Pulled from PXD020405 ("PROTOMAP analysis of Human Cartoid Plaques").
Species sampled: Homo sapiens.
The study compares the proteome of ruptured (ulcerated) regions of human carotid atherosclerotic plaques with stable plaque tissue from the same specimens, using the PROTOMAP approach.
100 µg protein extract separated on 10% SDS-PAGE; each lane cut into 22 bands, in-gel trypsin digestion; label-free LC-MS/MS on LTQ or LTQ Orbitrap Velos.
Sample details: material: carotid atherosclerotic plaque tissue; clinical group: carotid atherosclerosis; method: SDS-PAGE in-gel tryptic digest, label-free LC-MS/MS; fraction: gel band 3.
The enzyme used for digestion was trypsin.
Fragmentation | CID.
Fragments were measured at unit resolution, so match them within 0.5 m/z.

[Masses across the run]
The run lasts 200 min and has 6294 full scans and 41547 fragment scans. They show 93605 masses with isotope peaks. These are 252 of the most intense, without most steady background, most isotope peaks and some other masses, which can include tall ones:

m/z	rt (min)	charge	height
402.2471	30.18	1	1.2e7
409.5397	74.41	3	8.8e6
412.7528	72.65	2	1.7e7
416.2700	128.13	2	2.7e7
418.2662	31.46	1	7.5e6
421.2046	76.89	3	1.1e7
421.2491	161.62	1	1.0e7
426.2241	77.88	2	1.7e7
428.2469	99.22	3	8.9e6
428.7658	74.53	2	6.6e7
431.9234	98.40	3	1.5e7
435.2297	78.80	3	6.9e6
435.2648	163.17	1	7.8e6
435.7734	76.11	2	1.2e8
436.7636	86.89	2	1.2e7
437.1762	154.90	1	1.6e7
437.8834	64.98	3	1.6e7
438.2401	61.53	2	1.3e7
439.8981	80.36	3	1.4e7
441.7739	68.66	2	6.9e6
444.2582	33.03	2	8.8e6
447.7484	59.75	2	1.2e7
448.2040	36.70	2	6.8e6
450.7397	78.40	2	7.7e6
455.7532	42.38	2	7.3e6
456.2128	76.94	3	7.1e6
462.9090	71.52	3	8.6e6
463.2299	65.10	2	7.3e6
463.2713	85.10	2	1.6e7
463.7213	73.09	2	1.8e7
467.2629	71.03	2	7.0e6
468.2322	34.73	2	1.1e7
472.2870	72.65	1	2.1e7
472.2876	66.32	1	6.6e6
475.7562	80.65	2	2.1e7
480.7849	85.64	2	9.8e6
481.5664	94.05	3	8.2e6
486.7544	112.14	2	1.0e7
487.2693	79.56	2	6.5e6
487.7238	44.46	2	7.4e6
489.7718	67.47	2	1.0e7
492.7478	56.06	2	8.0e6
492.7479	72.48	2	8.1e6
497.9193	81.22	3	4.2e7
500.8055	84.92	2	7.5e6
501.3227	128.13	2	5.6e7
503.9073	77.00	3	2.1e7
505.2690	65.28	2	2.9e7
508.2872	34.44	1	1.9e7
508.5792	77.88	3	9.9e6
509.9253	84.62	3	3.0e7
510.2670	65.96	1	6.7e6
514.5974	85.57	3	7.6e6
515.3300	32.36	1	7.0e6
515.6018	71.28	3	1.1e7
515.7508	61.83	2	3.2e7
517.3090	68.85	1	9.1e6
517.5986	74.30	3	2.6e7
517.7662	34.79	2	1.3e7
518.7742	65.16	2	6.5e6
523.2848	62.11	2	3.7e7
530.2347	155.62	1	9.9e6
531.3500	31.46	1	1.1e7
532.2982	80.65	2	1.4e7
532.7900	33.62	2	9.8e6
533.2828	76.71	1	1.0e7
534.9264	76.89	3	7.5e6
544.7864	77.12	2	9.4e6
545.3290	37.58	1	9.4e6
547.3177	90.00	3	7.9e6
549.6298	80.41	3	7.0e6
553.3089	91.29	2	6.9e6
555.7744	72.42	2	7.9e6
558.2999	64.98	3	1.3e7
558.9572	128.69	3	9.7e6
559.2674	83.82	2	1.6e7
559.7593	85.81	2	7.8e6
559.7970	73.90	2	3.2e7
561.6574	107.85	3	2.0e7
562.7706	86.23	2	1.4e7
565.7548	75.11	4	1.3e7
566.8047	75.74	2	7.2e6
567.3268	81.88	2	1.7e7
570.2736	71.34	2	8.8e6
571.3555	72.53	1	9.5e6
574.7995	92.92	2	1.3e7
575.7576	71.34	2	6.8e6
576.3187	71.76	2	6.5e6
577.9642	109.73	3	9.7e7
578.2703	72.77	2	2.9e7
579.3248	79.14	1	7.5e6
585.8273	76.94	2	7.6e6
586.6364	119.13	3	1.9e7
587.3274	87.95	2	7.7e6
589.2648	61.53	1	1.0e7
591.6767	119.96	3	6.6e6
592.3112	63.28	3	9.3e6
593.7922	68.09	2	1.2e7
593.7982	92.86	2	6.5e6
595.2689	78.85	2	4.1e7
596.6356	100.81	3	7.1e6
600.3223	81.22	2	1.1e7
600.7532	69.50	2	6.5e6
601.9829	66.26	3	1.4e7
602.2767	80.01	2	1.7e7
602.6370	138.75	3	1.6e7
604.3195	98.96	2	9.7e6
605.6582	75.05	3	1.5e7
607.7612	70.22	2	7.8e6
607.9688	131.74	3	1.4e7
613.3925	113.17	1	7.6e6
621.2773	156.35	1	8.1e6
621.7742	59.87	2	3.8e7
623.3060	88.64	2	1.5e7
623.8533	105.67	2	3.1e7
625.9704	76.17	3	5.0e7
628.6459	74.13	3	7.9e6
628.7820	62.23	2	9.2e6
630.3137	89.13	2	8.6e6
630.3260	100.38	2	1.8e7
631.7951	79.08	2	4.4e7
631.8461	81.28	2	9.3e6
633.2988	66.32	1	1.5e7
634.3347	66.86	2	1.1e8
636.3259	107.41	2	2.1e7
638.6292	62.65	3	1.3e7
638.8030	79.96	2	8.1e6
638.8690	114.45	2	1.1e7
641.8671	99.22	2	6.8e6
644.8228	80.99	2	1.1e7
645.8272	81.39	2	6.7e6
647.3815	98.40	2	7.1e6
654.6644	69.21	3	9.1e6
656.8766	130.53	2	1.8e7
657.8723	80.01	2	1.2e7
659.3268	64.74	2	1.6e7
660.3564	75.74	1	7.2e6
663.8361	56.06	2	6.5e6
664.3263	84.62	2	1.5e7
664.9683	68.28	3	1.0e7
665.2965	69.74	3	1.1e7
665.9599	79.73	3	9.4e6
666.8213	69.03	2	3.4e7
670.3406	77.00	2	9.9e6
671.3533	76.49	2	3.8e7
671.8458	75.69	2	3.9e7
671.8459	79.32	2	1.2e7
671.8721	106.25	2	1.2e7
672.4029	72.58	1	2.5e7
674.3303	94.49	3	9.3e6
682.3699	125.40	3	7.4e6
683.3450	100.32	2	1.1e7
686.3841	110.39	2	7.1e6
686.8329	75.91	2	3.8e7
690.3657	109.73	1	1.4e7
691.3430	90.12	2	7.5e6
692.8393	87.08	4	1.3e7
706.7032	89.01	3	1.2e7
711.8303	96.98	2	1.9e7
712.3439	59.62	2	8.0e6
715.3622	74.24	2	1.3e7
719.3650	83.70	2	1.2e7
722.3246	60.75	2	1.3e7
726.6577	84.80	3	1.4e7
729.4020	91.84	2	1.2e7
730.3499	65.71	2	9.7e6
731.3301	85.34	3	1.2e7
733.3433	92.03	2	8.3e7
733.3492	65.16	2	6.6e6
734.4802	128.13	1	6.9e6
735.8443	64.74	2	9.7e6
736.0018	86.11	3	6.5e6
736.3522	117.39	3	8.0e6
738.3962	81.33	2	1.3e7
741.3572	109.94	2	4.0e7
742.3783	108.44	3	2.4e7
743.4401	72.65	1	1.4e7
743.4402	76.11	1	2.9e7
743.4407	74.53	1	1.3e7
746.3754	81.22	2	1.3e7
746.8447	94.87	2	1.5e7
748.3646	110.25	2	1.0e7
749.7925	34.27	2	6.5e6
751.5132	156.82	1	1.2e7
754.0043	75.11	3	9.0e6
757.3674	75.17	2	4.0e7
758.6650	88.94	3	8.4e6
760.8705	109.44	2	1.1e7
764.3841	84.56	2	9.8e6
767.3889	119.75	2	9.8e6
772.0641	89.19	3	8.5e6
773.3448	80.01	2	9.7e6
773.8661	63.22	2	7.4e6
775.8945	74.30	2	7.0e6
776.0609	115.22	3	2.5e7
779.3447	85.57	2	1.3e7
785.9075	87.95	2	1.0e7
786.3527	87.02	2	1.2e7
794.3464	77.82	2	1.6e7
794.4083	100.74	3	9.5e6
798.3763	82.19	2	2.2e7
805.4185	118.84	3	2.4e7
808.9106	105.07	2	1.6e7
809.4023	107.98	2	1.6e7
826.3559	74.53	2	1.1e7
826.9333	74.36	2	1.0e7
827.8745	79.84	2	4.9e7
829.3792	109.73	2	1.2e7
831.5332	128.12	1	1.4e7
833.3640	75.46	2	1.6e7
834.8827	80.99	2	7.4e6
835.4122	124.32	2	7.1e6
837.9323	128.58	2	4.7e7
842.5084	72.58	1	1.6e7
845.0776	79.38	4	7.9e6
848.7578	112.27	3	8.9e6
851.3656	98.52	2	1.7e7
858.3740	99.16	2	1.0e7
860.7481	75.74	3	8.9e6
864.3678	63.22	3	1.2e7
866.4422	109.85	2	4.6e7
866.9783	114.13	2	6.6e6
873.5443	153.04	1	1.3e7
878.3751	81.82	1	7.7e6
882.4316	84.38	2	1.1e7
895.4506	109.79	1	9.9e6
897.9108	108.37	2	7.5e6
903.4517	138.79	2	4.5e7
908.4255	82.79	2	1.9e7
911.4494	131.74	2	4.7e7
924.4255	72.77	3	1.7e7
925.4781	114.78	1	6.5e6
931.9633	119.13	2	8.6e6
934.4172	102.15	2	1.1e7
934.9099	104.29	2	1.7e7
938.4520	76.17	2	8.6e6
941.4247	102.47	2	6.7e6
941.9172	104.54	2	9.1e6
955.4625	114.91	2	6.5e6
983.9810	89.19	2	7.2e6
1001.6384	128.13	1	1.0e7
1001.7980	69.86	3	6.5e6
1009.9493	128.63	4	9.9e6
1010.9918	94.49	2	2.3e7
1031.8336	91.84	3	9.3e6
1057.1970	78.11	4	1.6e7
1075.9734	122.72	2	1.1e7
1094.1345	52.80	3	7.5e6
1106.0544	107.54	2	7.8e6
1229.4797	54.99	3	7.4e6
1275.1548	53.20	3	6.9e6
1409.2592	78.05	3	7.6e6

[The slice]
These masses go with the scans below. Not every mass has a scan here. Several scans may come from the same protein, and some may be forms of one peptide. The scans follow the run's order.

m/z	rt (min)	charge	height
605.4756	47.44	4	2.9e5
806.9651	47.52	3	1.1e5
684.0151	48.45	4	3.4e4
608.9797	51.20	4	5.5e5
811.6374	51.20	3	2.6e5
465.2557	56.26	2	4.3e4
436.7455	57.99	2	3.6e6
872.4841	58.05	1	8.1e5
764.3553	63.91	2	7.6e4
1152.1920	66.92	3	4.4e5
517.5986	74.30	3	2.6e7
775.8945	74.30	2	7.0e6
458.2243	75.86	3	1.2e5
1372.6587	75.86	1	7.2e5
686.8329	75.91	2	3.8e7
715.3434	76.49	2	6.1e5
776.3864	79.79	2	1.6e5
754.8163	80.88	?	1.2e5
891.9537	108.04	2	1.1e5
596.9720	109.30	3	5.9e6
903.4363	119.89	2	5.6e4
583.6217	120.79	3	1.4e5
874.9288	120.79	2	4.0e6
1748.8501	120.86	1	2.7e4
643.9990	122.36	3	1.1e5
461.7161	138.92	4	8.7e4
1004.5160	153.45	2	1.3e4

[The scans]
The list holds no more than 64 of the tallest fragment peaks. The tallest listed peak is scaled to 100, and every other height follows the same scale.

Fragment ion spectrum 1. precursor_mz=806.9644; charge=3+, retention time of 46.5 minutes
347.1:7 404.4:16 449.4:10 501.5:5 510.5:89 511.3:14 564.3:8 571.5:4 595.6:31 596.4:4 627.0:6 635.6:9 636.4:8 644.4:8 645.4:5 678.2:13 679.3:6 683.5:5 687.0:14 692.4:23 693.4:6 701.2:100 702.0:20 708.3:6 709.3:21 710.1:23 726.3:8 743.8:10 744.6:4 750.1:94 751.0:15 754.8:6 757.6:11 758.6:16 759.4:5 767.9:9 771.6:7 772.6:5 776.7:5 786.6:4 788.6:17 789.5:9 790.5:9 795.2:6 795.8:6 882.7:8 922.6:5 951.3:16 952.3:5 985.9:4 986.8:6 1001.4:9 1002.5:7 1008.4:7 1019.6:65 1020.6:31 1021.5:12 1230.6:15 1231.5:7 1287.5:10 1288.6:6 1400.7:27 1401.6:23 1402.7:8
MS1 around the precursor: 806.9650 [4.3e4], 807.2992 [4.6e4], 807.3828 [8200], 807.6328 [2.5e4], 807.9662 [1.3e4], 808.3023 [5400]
Suggested sequence: GDAC[+57.0215]DHDDDNDGIPDDKDNC[+57.0215]R (0.99)
Source protein: Thrombospondin-1 (THBS1, P07996)
Matched peaks: {"y3": 449.4, "y4": 564.3, "y5 2+": 347.1, "y7": 922.6, "y8": 1019.6, "y8 2+": 510.5, "y10 2+": 595.6, "y12 2+": 710.1, "y15 2+": 882.7, "y16 2+": 951.3, "y18 3+": 726.3, "b7": 771.6, "b9": 1001.4, "b11": 1230.6, "b12": 1287.5, "b12 2+": 644.4, "b13": 1400.7, "b13 2+": 701.2, "b18 2+": 985.9, "y13-H2O 2+": 758.6, "b12-H2O 2+": 635.6, "b4 or y6 2+": 404.4, "b7 isotope": 772.6, "b9 isotope": 1002.5, "y8 isotope": 1020.6, "b11 isotope": 1231.5, "b12 isotope": 1288.6, "b13 isotope": 1401.6}

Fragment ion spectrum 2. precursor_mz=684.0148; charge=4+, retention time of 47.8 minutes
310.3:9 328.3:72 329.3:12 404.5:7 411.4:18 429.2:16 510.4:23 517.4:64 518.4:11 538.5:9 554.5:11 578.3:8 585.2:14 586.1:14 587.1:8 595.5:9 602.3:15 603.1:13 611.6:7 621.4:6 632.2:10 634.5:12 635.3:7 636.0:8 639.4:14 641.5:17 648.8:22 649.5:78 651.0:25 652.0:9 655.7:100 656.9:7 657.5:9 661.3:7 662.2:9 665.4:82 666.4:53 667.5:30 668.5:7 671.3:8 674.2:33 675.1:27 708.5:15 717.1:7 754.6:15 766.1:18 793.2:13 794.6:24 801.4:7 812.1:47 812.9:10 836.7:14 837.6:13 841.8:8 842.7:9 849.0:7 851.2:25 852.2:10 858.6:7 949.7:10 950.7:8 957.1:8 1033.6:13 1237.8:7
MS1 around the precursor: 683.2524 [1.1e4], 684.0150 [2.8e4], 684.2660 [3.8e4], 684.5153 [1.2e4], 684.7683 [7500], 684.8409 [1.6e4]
Suggested sequence: DGKGDAC[+57.0215]DHDDDNDGIPDDKD[+14.0157]NC[+57.0215]R (0.20); or DGKGDAC[+57.0215]DHDDDNDGIPDD[+14.0157]KDNC[+57.0215]R (0.10); or DGKGDAC[+57.0215]DHDDDNDGIPD[+14.0157]DKDNC[+57.0215]R (0.05); or other (0.65)
Localization is not certain.
Source protein: Thrombospondin-1 (THBS1, P07996), if the peptide is right
Matched peaks for the leading candidate: {"y4": 578.3, "y6 2+": 411.4, "y8": 1033.6, "y8 2+": 517.4, "y10 2+": 602.3, "y12 2+": 717.1, "y19 3+": 754.6, "y21 3+": 812.1, "b15 2+": 794.6, "b16 2+": 851.2, "b18 2+": 957.1, "b8-H2O": 801.4, "b16-H2O 2+": 841.8, "b14 2+ or y13-NH3 2+": 766.1}

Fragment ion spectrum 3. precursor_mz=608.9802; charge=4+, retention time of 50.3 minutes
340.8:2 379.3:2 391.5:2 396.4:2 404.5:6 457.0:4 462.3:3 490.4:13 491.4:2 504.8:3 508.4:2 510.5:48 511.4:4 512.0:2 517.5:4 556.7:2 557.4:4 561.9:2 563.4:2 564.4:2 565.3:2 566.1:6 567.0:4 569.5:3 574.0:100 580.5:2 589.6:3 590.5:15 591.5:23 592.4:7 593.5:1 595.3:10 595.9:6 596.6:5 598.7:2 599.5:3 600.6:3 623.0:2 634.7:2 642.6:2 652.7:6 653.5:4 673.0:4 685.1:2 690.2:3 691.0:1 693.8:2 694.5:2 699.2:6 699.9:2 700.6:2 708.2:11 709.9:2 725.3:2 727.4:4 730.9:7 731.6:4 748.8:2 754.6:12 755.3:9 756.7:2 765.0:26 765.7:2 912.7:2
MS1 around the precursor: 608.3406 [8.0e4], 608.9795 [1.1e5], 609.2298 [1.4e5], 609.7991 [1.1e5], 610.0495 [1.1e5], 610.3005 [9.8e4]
Suggested sequence: no reliable match

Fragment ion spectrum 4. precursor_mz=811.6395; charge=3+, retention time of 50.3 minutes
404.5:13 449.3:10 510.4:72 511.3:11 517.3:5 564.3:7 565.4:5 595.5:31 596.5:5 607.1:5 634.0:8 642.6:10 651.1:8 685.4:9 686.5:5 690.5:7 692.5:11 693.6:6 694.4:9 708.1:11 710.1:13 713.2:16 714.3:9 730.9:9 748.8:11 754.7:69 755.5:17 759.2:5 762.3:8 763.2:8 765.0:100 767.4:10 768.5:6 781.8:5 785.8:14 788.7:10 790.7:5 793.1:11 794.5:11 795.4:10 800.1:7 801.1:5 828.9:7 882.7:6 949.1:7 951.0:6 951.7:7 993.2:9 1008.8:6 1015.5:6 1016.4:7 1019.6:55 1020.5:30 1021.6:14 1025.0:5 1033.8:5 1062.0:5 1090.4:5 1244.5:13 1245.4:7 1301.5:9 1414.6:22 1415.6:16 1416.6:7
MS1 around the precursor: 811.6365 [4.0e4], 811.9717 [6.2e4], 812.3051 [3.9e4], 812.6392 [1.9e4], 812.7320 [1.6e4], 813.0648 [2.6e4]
Suggested sequence: unidentified

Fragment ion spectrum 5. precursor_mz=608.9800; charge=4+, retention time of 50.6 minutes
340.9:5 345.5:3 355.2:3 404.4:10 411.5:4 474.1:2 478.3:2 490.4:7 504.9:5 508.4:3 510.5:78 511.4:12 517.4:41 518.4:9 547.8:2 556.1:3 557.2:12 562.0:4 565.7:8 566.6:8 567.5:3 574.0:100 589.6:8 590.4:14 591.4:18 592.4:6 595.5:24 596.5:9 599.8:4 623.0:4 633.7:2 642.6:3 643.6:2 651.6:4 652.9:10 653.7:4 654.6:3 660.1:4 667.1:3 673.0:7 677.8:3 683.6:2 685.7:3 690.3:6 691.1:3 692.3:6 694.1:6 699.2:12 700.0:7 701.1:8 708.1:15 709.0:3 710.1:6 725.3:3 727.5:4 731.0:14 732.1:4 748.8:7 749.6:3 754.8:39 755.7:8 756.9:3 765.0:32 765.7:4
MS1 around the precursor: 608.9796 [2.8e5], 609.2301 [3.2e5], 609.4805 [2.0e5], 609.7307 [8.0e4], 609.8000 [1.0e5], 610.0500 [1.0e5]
Suggested sequence: no confident match

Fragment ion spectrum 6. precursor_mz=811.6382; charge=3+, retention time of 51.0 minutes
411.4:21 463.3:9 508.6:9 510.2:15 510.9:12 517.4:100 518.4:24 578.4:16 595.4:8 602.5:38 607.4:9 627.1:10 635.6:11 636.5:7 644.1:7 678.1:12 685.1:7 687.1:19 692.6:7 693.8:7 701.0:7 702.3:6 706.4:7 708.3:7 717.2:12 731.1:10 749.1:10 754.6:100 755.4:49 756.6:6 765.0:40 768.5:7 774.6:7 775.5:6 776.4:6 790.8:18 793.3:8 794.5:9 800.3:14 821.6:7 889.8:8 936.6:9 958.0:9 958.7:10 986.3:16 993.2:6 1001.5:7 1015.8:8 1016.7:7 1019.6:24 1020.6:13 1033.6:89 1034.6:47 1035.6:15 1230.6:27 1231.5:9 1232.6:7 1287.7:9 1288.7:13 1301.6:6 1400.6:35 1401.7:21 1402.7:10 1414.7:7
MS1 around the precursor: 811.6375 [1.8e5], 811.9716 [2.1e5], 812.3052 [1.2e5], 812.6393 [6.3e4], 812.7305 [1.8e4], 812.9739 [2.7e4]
Compared with scan 1, the neutral mass is about 14.02 Da heavier. The peaks in common include that scan's b9, b11, b12, b13, b13 2+ and b18 2+. Shifted by that mass, divided by the ion's charge: scan 1's y3 to 463.3, y4 to 578.4, y7 to 936.6, y8 to 1033.6, y8 2+ to 517.4.
Suggested sequence: GDAC[+57.0215]DHDDDNDGIPDDKDNC[+71.0371]R (0.70); or other (0.30)
Source protein: Thrombospondin-1 (THBS1, P07996), if the peptide is right
Matched peaks: {"y3": 463.3, "y4": 578.4, "y5": 706.4, "y6": 821.6, "y6 2+": 411.4, "y7": 936.6, "y8": 1033.6, "y8 2+": 517.4, "y10 2+": 602.5, "y12 2+": 717.2, "y13 2+": 774.6, "y15 2+": 889.8, "y16 2+": 958.0, "y17 2+": 1015.8, "y18 3+": 731.1, "y19 3+": 754.6, "b9": 1001.5, "b11": 1230.6, "b12": 1287.7, "b13": 1400.6, "b13 2+": 701.0, "b18 2+": 986.3, "y11-NH3": 1301.6, "y12-H2O": 1414.7, "b12-H2O 2+": 635.6, "y8 isotope": 1034.6, "b11 isotope": 1231.5, "b13 isotope": 1401.7}

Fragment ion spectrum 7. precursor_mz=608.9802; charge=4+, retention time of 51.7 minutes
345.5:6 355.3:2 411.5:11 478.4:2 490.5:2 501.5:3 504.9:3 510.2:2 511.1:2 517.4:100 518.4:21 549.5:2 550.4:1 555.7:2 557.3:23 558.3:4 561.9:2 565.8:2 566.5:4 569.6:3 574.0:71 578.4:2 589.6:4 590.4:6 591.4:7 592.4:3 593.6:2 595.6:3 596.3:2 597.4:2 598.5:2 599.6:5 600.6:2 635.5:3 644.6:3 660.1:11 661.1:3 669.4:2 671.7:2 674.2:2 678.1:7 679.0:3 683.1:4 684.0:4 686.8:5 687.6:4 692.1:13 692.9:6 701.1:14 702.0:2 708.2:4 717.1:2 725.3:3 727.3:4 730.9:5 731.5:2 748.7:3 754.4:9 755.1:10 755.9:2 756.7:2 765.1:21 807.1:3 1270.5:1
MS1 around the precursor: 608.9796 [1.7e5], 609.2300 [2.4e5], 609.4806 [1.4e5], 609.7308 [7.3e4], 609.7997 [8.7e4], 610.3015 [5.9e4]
Suggested sequence: GDAC[+57.0215]DHDDDNDGIPDDKD[+14.0157]NC[+57.0215]R (0.35); or GDAC[+57.0215]DHDDDNDGIPDD[+14.0157]KDNC[+57.0215]R (0.25); or GDAC[+57.0215]DHDDDNDGIPD[+14.0157]DKDNC[+57.0215]R (0.20); or other (0.20)
Localization is not certain.
Source protein: Thrombospondin-1 (THBS1, P07996), if the peptide is right
Matched peaks for the leading candidate: {"y6 2+": 411.5, "y8 2+": 517.4, "y9 2+": 574.0, "y11 2+": 660.1, "y12 2+": 717.1, "y19 3+": 754.4, "b13 2+": 701.1, "b13-H2O 2+ or b13-NH3 2+": 692.1}

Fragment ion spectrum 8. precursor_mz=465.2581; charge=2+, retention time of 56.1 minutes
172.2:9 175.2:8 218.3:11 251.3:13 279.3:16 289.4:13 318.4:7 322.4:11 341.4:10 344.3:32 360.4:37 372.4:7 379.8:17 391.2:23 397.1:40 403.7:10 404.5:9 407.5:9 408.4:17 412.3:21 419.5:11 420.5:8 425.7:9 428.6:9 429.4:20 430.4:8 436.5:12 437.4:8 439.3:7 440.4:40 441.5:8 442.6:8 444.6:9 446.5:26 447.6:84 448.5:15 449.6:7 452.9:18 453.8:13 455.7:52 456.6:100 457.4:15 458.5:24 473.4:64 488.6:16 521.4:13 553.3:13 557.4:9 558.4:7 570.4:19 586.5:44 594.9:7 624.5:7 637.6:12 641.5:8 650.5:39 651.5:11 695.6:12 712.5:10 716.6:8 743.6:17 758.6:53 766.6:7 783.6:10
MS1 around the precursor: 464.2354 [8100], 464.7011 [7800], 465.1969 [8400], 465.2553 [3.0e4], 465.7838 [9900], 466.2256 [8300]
Suggested sequence: GND[+57.0215]IIAAAK (0.90)
Source protein: Vinculin (VCL, P18206)
Matched peaks: {"y2": 218.3, "y3": 289.4, "y4": 360.4, "y5": 473.4, "y6": 586.5, "y7": 758.6, "b2": 172.2, "b3": 344.3, "b5": 570.4, "b6": 641.5, "b7": 712.5, "b8": 783.6, "b4-H2O": 439.3, "b4-NH3": 440.4, "b6-NH3": 624.5, "b8-NH3": 766.6, "parent-H2O 2+": 456.6, "b4-NH3 isotope": 441.5}

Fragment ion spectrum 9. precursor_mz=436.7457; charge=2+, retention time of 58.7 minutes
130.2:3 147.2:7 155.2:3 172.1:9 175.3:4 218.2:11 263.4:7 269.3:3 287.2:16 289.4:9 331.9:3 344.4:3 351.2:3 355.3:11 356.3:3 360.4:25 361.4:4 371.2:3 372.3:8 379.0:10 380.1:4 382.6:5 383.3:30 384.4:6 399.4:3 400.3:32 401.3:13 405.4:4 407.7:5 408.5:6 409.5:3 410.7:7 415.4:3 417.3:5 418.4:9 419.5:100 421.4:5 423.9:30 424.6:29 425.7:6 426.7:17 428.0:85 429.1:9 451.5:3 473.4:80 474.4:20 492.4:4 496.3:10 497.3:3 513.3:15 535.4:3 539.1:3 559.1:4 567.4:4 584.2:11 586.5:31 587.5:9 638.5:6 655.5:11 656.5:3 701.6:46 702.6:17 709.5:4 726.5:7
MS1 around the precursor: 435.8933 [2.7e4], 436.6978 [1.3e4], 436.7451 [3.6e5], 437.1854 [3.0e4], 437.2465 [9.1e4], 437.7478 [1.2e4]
Against scan 8, the neutral mass is about 57.02 Da lighter. Shared peaks include scan 8's b2, y2, y3, y4, y5 and y6. Shifted by that mass: scan 8's b3 to 287.2, b5 to 513.3, b7 to 655.5, b8 to 726.5, y7 to 701.6.
Suggested sequence: GNDIIAAAK (0.99)
Source protein: Vinculin (VCL, P18206)
Matched peaks: {"y1": 147.2, "y2": 218.2, "y3": 289.4, "y4": 360.4, "y5": 473.4, "y6": 586.5, "y7": 701.6, "b2": 172.1, "b3": 287.2, "b4": 400.3, "b5": 513.3, "b7": 655.5, "b8": 726.5, "y1-NH3": 130.2, "b2-NH3": 155.2, "b5-NH3": 496.3, "b6-NH3": 567.4, "b7-NH3": 638.5, "b8-NH3": 709.5, "a4": 372.3, "parent-H2O 2+": 428.0, "y4 isotope": 361.4, "y5 isotope": 474.4, "b5-NH3 isotope": 497.3, "y6 isotope": 587.5, "b7 isotope": 656.5, "y7 isotope": 702.6}

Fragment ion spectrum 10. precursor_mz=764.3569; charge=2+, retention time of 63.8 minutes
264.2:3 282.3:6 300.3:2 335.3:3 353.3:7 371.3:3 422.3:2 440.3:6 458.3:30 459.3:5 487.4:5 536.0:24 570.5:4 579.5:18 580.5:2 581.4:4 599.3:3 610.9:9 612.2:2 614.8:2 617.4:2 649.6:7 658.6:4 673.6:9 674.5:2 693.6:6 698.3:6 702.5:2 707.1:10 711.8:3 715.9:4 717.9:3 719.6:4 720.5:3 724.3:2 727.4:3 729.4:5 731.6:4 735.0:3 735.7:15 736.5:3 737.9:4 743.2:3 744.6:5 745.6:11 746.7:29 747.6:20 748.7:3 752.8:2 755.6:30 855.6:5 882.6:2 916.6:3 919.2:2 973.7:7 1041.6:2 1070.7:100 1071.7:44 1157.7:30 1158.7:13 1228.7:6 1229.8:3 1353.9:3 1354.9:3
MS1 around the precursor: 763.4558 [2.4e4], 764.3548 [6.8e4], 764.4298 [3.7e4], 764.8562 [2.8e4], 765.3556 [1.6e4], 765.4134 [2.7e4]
Suggested sequence: DPSASPGD[+57.0215]AGEQAIR (0.70); or other (0.30)
Source protein: Vinculin (VCL, P18206), if the peptide is right
Matched peaks: {"y4": 487.4, "y6": 673.6, "y7": 744.6, "y8": 916.6, "y9": 973.7, "y10": 1070.7, "y10 2+": 536.0, "y11": 1157.7, "y11 2+": 579.5, "y12": 1228.7, "y13 2+": 658.6, "y14 2+": 707.1, "b3": 300.3, "b4": 371.3, "b5": 458.3, "b9": 855.6, "b11": 1041.6, "b14": 1353.9, "b3-H2O": 282.3, "b4-H2O": 353.3, "b5-H2O": 440.3, "parent-H2O 2+": 755.6, "b5 isotope": 459.3, "y6 isotope": 674.5, "y10 isotope": 1071.7, "y11 isotope": 1158.7, "y12 isotope": 1229.8, "b14 isotope": 1354.9}

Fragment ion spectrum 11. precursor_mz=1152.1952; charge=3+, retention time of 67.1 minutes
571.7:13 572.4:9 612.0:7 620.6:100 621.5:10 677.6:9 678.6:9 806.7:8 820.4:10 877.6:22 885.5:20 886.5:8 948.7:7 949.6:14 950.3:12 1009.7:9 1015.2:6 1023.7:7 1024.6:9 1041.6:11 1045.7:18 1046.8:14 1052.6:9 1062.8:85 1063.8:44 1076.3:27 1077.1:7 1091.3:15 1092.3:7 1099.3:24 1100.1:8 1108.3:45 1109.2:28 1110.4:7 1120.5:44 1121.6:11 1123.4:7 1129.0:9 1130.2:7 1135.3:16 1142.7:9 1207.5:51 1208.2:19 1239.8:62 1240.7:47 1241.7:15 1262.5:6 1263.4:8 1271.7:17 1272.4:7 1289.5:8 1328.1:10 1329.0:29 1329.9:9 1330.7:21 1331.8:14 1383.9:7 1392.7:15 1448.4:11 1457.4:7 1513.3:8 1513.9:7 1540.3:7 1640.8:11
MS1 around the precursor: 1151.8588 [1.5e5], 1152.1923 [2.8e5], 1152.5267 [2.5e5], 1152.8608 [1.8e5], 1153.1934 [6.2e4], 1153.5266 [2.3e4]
Suggested sequence: EVAENQQNQSSDPEEEKGSQ[+0.9840]PPPAAESQSSLR (0.45); or EVAENQQNQSSDPEEEKGSQPPPAAESQSSLR with an M+1 precursor (0.25); or other (0.30)
The extra dalton could be deamidation or an isotope peak.
Source protein: Band 4.1-like protein 2 (EPB41L2, O43491), if the peptide is right
Matched peaks for the leading candidate: {"y6": 677.6, "y7": 806.7, "y8": 877.6, "y9": 948.7, "y10": 1045.7, "y11": 1142.7, "y12": 1239.8, "y12 2+": 620.6, "y18 2+": 950.3, "y20 2+": 1062.8, "y21 2+": 1120.5, "y23 2+": 1207.5, "y24 2+": 1271.7, "y25 2+": 1329.0, "y26 2+": 1392.7, "y28 2+": 1513.9, "y28 3+": 1009.7, "y30 3+": 1076.3, "b9": 1041.6, "b12": 1330.7, "b20 2+": 1108.3, "b24 2+": 1289.5, "y26-H2O 2+": 1383.9, "b9-H2O": 1023.7, "b9-NH3": 1024.6, "y17 2+ or a8": 885.5, "b31 2+ or y16": 1640.8, "y10 isotope": 1046.8, "y12 isotope": 1240.7, "b12 isotope": 1331.8}

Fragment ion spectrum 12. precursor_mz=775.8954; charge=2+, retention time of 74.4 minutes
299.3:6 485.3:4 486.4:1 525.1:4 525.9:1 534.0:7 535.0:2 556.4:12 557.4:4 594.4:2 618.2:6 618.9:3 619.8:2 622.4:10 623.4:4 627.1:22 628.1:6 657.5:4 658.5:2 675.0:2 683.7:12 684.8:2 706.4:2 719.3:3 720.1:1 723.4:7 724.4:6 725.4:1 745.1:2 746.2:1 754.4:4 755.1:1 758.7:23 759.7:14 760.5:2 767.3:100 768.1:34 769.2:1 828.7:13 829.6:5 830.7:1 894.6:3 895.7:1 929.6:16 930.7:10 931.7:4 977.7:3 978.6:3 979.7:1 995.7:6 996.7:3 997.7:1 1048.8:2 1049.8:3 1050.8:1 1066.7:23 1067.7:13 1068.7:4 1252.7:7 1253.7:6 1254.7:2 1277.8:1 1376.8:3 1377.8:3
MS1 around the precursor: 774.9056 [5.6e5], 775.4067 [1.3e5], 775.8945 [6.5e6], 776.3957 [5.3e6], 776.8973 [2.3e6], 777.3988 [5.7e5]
Suggested sequence: NALWHTGNTPGQVR (0.99)
Source protein: Thrombospondin-1 (THBS1, P07996) (or a close relative)
Matched peaks: {"y5": 556.4, "y6": 657.5, "y8": 828.7, "y9": 929.6, "y10": 1066.7, "y10 2+": 534.0, "y11": 1252.7, "y11 2+": 627.1, "y12 2+": 683.7, "b3": 299.3, "b4": 485.3, "b5": 622.4, "b6": 723.4, "b8": 894.6, "b9": 995.7, "b13": 1376.8, "b6-NH3": 706.4, "b9-H2O": 977.7, "b9-NH3": 978.6, "a5": 594.4, "parent-H2O 2+": 767.3, "b4 isotope": 486.4, "y5 isotope": 557.4, "b5 isotope": 623.4, "y6 isotope": 658.5, "y8 isotope": 829.6, "b8 isotope": 895.7, "y9 isotope": 930.7, "b9-NH3 isotope": 979.7, "b9 isotope": 996.7, "y10 isotope": 1067.7, "y11 isotope": 1253.7, "b13 isotope": 1377.8}

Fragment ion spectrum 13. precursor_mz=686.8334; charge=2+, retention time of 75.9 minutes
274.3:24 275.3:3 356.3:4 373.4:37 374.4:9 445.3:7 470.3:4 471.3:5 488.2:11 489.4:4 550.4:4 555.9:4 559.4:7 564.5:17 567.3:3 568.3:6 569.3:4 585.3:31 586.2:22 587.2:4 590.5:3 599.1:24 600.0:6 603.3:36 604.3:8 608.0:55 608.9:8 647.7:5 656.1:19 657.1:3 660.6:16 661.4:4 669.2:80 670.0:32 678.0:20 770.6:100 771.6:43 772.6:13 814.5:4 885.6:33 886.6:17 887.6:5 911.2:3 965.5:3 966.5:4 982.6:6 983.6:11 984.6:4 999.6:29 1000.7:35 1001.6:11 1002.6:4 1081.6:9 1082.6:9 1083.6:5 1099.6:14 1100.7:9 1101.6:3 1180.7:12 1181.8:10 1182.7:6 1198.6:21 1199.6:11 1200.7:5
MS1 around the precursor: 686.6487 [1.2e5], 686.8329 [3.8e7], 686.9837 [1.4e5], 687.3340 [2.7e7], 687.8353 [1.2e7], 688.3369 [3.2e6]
Suggested sequence: GTSQNDPNWVVR (0.99)
Source protein: Thrombospondin-1 (THBS1, P07996)
Matched peaks: {"y2": 274.3, "y3": 373.4, "y4": 559.4, "y6": 770.6, "y7": 885.6, "y8": 999.6, "y9 2+": 564.5, "y10 2+": 608.0, "b5": 488.2, "b6": 603.3, "b8": 814.5, "b9": 1000.7, "b10": 1099.6, "b11": 1198.6, "y10-H2O 2+": 599.1, "b5-H2O": 470.3, "b5-NH3": 471.3, "b6-H2O": 585.3, "b9-NH3": 983.6, "b10-H2O": 1081.6, "b10-NH3": 1082.6, "b11-H2O": 1180.7, "parent-H2O 2+": 678.0, "b5 isotope": 489.4, "b6 isotope": 604.3, "y6 isotope": 771.6, "y7 isotope": 886.6, "b9-NH3 isotope": 984.6, "b9 isotope": 1001.6, "b10-NH3 isotope": 1083.6, "b10 isotope": 1100.7, "b11-H2O isotope": 1181.8, "b11 isotope": 1199.6}

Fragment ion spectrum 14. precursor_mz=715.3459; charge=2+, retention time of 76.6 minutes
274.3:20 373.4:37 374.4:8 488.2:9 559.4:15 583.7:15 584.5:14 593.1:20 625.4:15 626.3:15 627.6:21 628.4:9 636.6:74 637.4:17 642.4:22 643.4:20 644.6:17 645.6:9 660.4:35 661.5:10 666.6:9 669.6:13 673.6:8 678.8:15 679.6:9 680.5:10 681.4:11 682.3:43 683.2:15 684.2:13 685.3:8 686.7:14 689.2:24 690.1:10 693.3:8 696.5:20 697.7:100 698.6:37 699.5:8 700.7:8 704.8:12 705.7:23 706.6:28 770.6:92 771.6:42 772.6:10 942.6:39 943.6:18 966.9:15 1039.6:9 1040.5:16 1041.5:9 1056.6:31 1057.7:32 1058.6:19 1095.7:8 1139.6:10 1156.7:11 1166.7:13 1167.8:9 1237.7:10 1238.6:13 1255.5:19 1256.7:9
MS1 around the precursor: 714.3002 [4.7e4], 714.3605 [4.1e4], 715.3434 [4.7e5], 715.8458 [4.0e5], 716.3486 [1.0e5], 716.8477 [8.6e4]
Relative to scan 13, this peptide measures about 57.03 Da heavier. The peaks in common include that scan's b5, y2, y3, y4 and y6. Shifted by that mass: scan 13's b6 to 660.4, b9 to 1057.7, b10 to 1156.7, b11 to 1255.5, y7 to 942.6.
Suggested sequence: GTSQND[+57.0215]PNWVVR (0.90)
Source protein: Thrombospondin-1 (THBS1, P07996)
Matched peaks: {"y2": 274.3, "y3": 373.4, "y4": 559.4, "y5": 673.6, "y6": 770.6, "y7": 942.6, "y8": 1056.6, "y9 2+": 593.1, "y10 2+": 636.6, "b5": 488.2, "b6": 660.4, "b9": 1057.7, "b10": 1156.7, "b11": 1255.5, "y9-H2O": 1166.7, "b6-H2O": 642.4, "b9-NH3": 1040.5, "b10-NH3": 1139.6, "b11-H2O": 1237.7, "b11-NH3": 1238.6, "b9-H2O or y8-NH3": 1039.6, "parent-H2O 2+": 706.6, "b6 isotope": 661.5, "y6 isotope": 771.6, "y7 isotope": 943.6, "b9-NH3 isotope": 1041.5, "b9 isotope": 1058.6, "y9-H2O isotope": 1167.8, "b11 isotope": 1256.7}

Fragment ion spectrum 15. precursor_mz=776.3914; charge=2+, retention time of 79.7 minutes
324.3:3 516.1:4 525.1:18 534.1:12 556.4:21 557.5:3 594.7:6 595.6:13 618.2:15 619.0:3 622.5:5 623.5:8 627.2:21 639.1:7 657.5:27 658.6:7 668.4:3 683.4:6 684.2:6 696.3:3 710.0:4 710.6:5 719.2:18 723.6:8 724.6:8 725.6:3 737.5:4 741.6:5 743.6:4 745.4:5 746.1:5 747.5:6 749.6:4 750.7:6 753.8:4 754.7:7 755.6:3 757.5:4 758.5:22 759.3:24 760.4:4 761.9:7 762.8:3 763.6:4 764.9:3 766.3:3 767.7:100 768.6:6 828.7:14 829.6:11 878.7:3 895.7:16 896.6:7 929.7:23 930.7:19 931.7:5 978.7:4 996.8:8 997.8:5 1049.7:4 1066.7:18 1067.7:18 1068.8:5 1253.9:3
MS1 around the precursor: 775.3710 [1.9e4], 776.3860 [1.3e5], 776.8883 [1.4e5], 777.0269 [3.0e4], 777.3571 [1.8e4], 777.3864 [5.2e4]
Compared with scan 12, this peptide measures about 0.99 Da heavier. Recurring here: that scan's b5, b6, y5 and y6.
Suggested sequence: NALWHTGN[+0.9840]TPGQVR (0.90); or N[+0.9840]ALWHTGNTPGQVR (0.10)
Localization is not certain.
Source protein: Thrombospondin-1 (THBS1, P07996) (or a close relative)
Matched peaks for the leading candidate: {"y5": 556.4, "y6": 657.5, "y8": 829.6, "y9": 930.7, "y10": 1067.7, "y11": 1253.9, "b5": 622.5, "b6": 723.6, "b8": 895.7, "y10-H2O": 1049.7, "b7-NH3": 763.6, "b8-NH3": 878.7, "b9-H2O": 978.7, "parent-H2O 2+": 767.7, "y5 isotope": 557.5, "y6 isotope": 658.6, "b8 isotope": 896.6, "y9 isotope": 931.7, "y10 isotope": 1068.8}

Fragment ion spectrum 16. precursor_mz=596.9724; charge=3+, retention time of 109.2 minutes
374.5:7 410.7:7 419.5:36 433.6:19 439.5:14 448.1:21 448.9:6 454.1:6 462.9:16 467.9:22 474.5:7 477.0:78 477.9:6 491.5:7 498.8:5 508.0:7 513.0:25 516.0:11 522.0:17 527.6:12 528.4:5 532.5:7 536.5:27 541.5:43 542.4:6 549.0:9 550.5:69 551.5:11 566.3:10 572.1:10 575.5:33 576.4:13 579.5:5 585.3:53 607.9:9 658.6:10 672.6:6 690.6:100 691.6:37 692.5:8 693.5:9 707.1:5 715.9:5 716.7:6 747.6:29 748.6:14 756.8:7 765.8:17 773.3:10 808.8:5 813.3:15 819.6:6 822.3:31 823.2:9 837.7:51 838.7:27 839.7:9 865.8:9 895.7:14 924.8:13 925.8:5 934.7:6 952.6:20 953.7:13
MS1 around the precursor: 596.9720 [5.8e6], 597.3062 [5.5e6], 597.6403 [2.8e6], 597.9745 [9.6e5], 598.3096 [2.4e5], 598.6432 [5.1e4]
Suggested sequence: ERKEM[+15.9949]FSYLSNQIK (0.25); or other (0.75)
Source protein: O-phosphoseryl-tRNA(Sec) selenium transferase (SEPSECS, Q9HD40), if the peptide is right
Matched peaks: {"y7": 865.8, "y7 2+": 433.6, "y8": 952.6, "y8 2+": 477.0, "y9 2+": 550.5, "b5": 690.6, "b6": 837.7, "b6 2+": 419.5, "b7": 924.8, "b7 2+": 462.9, "b12 2+": 765.8, "b13 2+": 822.3, "b6-H2O": 819.6, "b13-H2O 2+": 813.3, "b5 isotope": 691.6, "b6 isotope": 838.7, "b7 isotope": 925.8, "y8 isotope": 953.7}

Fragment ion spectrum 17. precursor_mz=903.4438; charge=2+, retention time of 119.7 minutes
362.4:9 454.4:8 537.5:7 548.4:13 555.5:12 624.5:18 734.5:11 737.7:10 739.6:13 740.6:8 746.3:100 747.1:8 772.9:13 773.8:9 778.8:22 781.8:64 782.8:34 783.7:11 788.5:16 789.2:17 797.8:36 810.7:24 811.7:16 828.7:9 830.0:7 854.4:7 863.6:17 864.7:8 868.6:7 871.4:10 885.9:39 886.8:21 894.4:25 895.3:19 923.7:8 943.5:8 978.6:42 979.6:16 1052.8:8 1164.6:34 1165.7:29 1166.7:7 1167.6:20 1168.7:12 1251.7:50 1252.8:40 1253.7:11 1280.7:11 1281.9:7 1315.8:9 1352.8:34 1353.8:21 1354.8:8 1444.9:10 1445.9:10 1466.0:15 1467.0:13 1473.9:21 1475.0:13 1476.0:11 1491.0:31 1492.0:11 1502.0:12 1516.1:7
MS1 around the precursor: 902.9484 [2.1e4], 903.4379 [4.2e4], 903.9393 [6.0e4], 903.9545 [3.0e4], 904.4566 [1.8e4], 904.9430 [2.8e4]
Suggested sequence: no peptide assigned

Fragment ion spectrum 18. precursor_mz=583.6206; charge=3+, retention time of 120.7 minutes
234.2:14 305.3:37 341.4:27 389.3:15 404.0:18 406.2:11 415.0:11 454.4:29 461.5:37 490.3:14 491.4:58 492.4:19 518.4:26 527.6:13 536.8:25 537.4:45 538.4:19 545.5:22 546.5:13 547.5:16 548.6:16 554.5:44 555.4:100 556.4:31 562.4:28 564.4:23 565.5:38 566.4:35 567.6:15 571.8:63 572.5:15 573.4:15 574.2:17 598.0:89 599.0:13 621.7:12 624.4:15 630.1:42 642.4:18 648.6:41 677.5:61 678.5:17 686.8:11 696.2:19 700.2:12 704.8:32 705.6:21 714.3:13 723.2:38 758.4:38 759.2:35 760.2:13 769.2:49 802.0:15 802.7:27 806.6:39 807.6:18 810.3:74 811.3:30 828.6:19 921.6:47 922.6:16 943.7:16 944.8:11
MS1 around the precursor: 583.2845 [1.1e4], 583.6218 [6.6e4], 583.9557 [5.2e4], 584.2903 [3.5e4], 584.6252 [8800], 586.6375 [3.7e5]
Suggested sequence: VLQLTSWDEDAWASK (0.99)
Source protein: Vinculin (VCL, P18206)
Matched peaks: {"y2": 234.2, "y3": 305.3, "y4": 491.4, "y5": 562.4, "y6": 677.5, "y7": 806.6, "y7 2+": 404.0, "y8": 921.6, "y8 2+": 461.5, "y9 2+": 554.5, "y10 2+": 598.0, "y11 2+": 648.6, "y12 2+": 704.8, "y13 2+": 769.2, "b3": 341.4, "b4": 454.4, "b5": 555.4, "b6": 642.4, "b7": 828.6, "b7 2+": 415.0, "b8": 943.7, "b11 2+": 630.1, "b12 2+": 723.2, "b13 2+": 758.4, "b14 2+": 802.0, "y5-NH3 or y9-H2O 2+": 545.5, "y4 isotope": 492.4, "b5 isotope": 556.4, "y6 isotope": 678.5, "y7 isotope": 807.6, "y8 isotope": 922.6, "b8 isotope": 944.8}

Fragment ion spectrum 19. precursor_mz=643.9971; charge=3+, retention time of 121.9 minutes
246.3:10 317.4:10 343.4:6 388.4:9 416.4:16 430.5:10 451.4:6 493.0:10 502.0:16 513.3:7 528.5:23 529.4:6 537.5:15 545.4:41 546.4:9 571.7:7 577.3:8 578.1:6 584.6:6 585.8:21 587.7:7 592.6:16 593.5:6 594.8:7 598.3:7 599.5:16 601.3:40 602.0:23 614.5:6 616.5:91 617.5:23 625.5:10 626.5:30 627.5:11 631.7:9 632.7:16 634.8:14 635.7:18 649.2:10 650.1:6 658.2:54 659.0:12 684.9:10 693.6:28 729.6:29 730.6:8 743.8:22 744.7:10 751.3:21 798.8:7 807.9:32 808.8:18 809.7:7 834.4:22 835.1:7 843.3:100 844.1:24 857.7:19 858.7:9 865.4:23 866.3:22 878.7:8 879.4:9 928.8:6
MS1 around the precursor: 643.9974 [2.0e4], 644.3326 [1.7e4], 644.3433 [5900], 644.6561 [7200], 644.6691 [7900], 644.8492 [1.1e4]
Suggested sequence: unknown

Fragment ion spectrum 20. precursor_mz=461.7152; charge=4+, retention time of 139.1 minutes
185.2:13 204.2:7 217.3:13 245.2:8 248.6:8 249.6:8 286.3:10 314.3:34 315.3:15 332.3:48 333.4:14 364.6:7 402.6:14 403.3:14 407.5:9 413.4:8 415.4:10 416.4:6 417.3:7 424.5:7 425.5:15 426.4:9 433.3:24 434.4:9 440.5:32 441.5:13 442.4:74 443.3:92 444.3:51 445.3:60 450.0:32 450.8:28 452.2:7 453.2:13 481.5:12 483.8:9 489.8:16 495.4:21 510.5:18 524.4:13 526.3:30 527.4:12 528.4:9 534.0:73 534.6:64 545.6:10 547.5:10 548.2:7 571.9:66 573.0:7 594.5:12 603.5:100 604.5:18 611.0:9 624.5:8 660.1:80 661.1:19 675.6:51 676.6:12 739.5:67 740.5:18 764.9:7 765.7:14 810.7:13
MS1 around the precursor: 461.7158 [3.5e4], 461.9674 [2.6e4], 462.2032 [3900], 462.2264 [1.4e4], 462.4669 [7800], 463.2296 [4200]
Suggested sequence: EDPGPGAGPSMAETEALSK (0.60); or other (0.40)
Source protein: Isoform 3 of Protein HTATIP2 (HTATIP2, Q9BUP3-3), if the peptide is right
Matched peaks: {"y10 2+": 534.0, "y12 2+": 611.0, "b2": 245.2, "b5 2+": 248.6, "b7": 624.5, "b10 2+": 433.3, "b12 2+": 534.6, "a3": 314.3}

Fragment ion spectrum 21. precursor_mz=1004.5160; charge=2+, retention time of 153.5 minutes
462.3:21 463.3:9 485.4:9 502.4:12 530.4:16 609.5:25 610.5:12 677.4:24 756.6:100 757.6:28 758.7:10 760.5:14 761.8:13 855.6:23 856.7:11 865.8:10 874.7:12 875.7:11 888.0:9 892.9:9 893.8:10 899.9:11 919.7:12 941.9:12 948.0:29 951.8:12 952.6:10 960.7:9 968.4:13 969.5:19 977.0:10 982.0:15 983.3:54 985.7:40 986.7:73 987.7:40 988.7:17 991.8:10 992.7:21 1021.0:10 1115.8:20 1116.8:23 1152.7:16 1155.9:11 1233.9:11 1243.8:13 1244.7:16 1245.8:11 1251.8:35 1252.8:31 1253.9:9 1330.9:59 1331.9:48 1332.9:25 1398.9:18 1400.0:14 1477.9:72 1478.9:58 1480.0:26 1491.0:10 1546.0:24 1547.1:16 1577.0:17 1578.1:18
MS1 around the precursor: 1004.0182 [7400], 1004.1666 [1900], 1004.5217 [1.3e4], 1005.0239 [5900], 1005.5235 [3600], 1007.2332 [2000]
Suggested sequence: LGLFVFSQEMVFFSDLK with an M+1 precursor (0.85); or LGLFVFSQ[+0.9840]EMVFFSDLK (0.05)
The extra dalton could be deamidation or an isotope peak.
Source protein: Thrombospondin-1 (THBS1, P07996)
Matched peaks for the leading candidate: {"y4": 462.3, "y5": 609.5, "y6": 756.6, "y7": 855.6, "y8": 986.7, "y9": 1115.8, "y10": 1243.8, "y11": 1330.9, "y12": 1477.9, "y13": 1577.0, "b5": 530.4, "b6": 677.4, "b10": 1152.7, "b11": 1251.8, "b12": 1398.9, "b13": 1546.0, "b8-H2O": 874.7, "b11-H2O": 1233.9, "a5": 502.4, "y5 isotope": 610.5, "y6 isotope": 757.6, "y7 isotope": 856.7, "y8 isotope": 987.7, "b11 isotope": 1252.8, "y11 isotope": 1331.9, "b12 isotope": 1400.0, "y12 isotope": 1478.9, "b13 isotope": 1547.1, "y13 isotope": 1578.1}

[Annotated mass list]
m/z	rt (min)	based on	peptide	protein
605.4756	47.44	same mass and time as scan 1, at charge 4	GDAC[+57.0215]DHDDDNDGIPDDKDNC[+57.0215]R	THBS1
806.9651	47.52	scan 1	GDAC[+57.0215]DHDDDNDGIPDDKDNC[+57.0215]R	THBS1
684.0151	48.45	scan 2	DGKGDAC[+57.0215]DHDDDNDGIPDDKD[+14.0157]NC[+57.0215]R (only a guess)	THBS1, if the peptide is right
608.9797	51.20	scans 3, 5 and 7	GDAC[+57.0215]DHDDDNDGIPDDKD[+14.0157]NC[+57.0215]R (only a guess)	THBS1, if the peptide is right
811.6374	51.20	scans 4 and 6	GDAC[+57.0215]DHDDDNDGIPDDKDNC[+71.0371]R (uncertain)	THBS1, if the peptide is right
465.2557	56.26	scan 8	GND[+57.0215]IIAAAK	VCL
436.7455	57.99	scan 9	GNDIIAAAK	VCL
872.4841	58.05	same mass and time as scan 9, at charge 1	GNDIIAAAK	VCL
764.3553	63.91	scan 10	DPSASPGD[+57.0215]AGEQAIR (uncertain)	VCL, if the peptide is right
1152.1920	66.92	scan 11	EVAENQQNQSSDPEEEKGSQ[+0.9840]PPPAAESQSSLR (only a guess)	EPB41L2, if the peptide is right
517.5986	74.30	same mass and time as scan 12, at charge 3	NALWHTGNTPGQVR	THBS1 (or a close relative)
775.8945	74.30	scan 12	NALWHTGNTPGQVR	THBS1 (or a close relative)
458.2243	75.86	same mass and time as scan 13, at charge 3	GTSQNDPNWVVR	THBS1
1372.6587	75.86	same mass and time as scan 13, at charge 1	GTSQNDPNWVVR	THBS1
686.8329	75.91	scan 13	GTSQNDPNWVVR	THBS1
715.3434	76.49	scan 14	GTSQND[+57.0215]PNWVVR	THBS1
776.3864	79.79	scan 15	NALWHTGN[+0.9840]TPGQVR (site uncertain)	THBS1 (or a close relative)
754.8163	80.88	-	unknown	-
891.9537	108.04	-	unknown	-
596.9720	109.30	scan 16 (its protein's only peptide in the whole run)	ERKEM[+15.9949]FSYLSNQIK (only a guess)	SEPSECS, if the peptide is right (rests on one peptide)
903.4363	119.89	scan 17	unknown	-
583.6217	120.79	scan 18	VLQLTSWDEDAWASK	VCL
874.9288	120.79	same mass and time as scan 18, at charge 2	VLQLTSWDEDAWASK	VCL
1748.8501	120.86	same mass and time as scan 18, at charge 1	VLQLTSWDEDAWASK	VCL
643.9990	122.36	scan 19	unknown	-
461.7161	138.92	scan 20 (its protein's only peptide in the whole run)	EDPGPGAGPSMAETEALSK (uncertain)	HTATIP2, if the peptide is right (rests on one peptide)
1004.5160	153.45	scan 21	LGLFVFSQEMVFFSDLK with an M+1 precursor	THBS1

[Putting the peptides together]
- Scans 1, 12, 13, 14, 15 and 21: 4 peptides of Thrombospondin-1 (THBS1, P07996). These scans cover residues 891-911, 969-980, 1078-1091 and 1148-1164 of its 1170 residues. 1 of the peptides could also come from a close relative. Scans 2, 6 and 7 may belong here too.
- Scans 8, 9 and 18: 2 peptides of Vinculin (VCL, P18206). These scans cover residues 247-261 and 984-992 of its 1134 residues. Scan 10 may belong here too.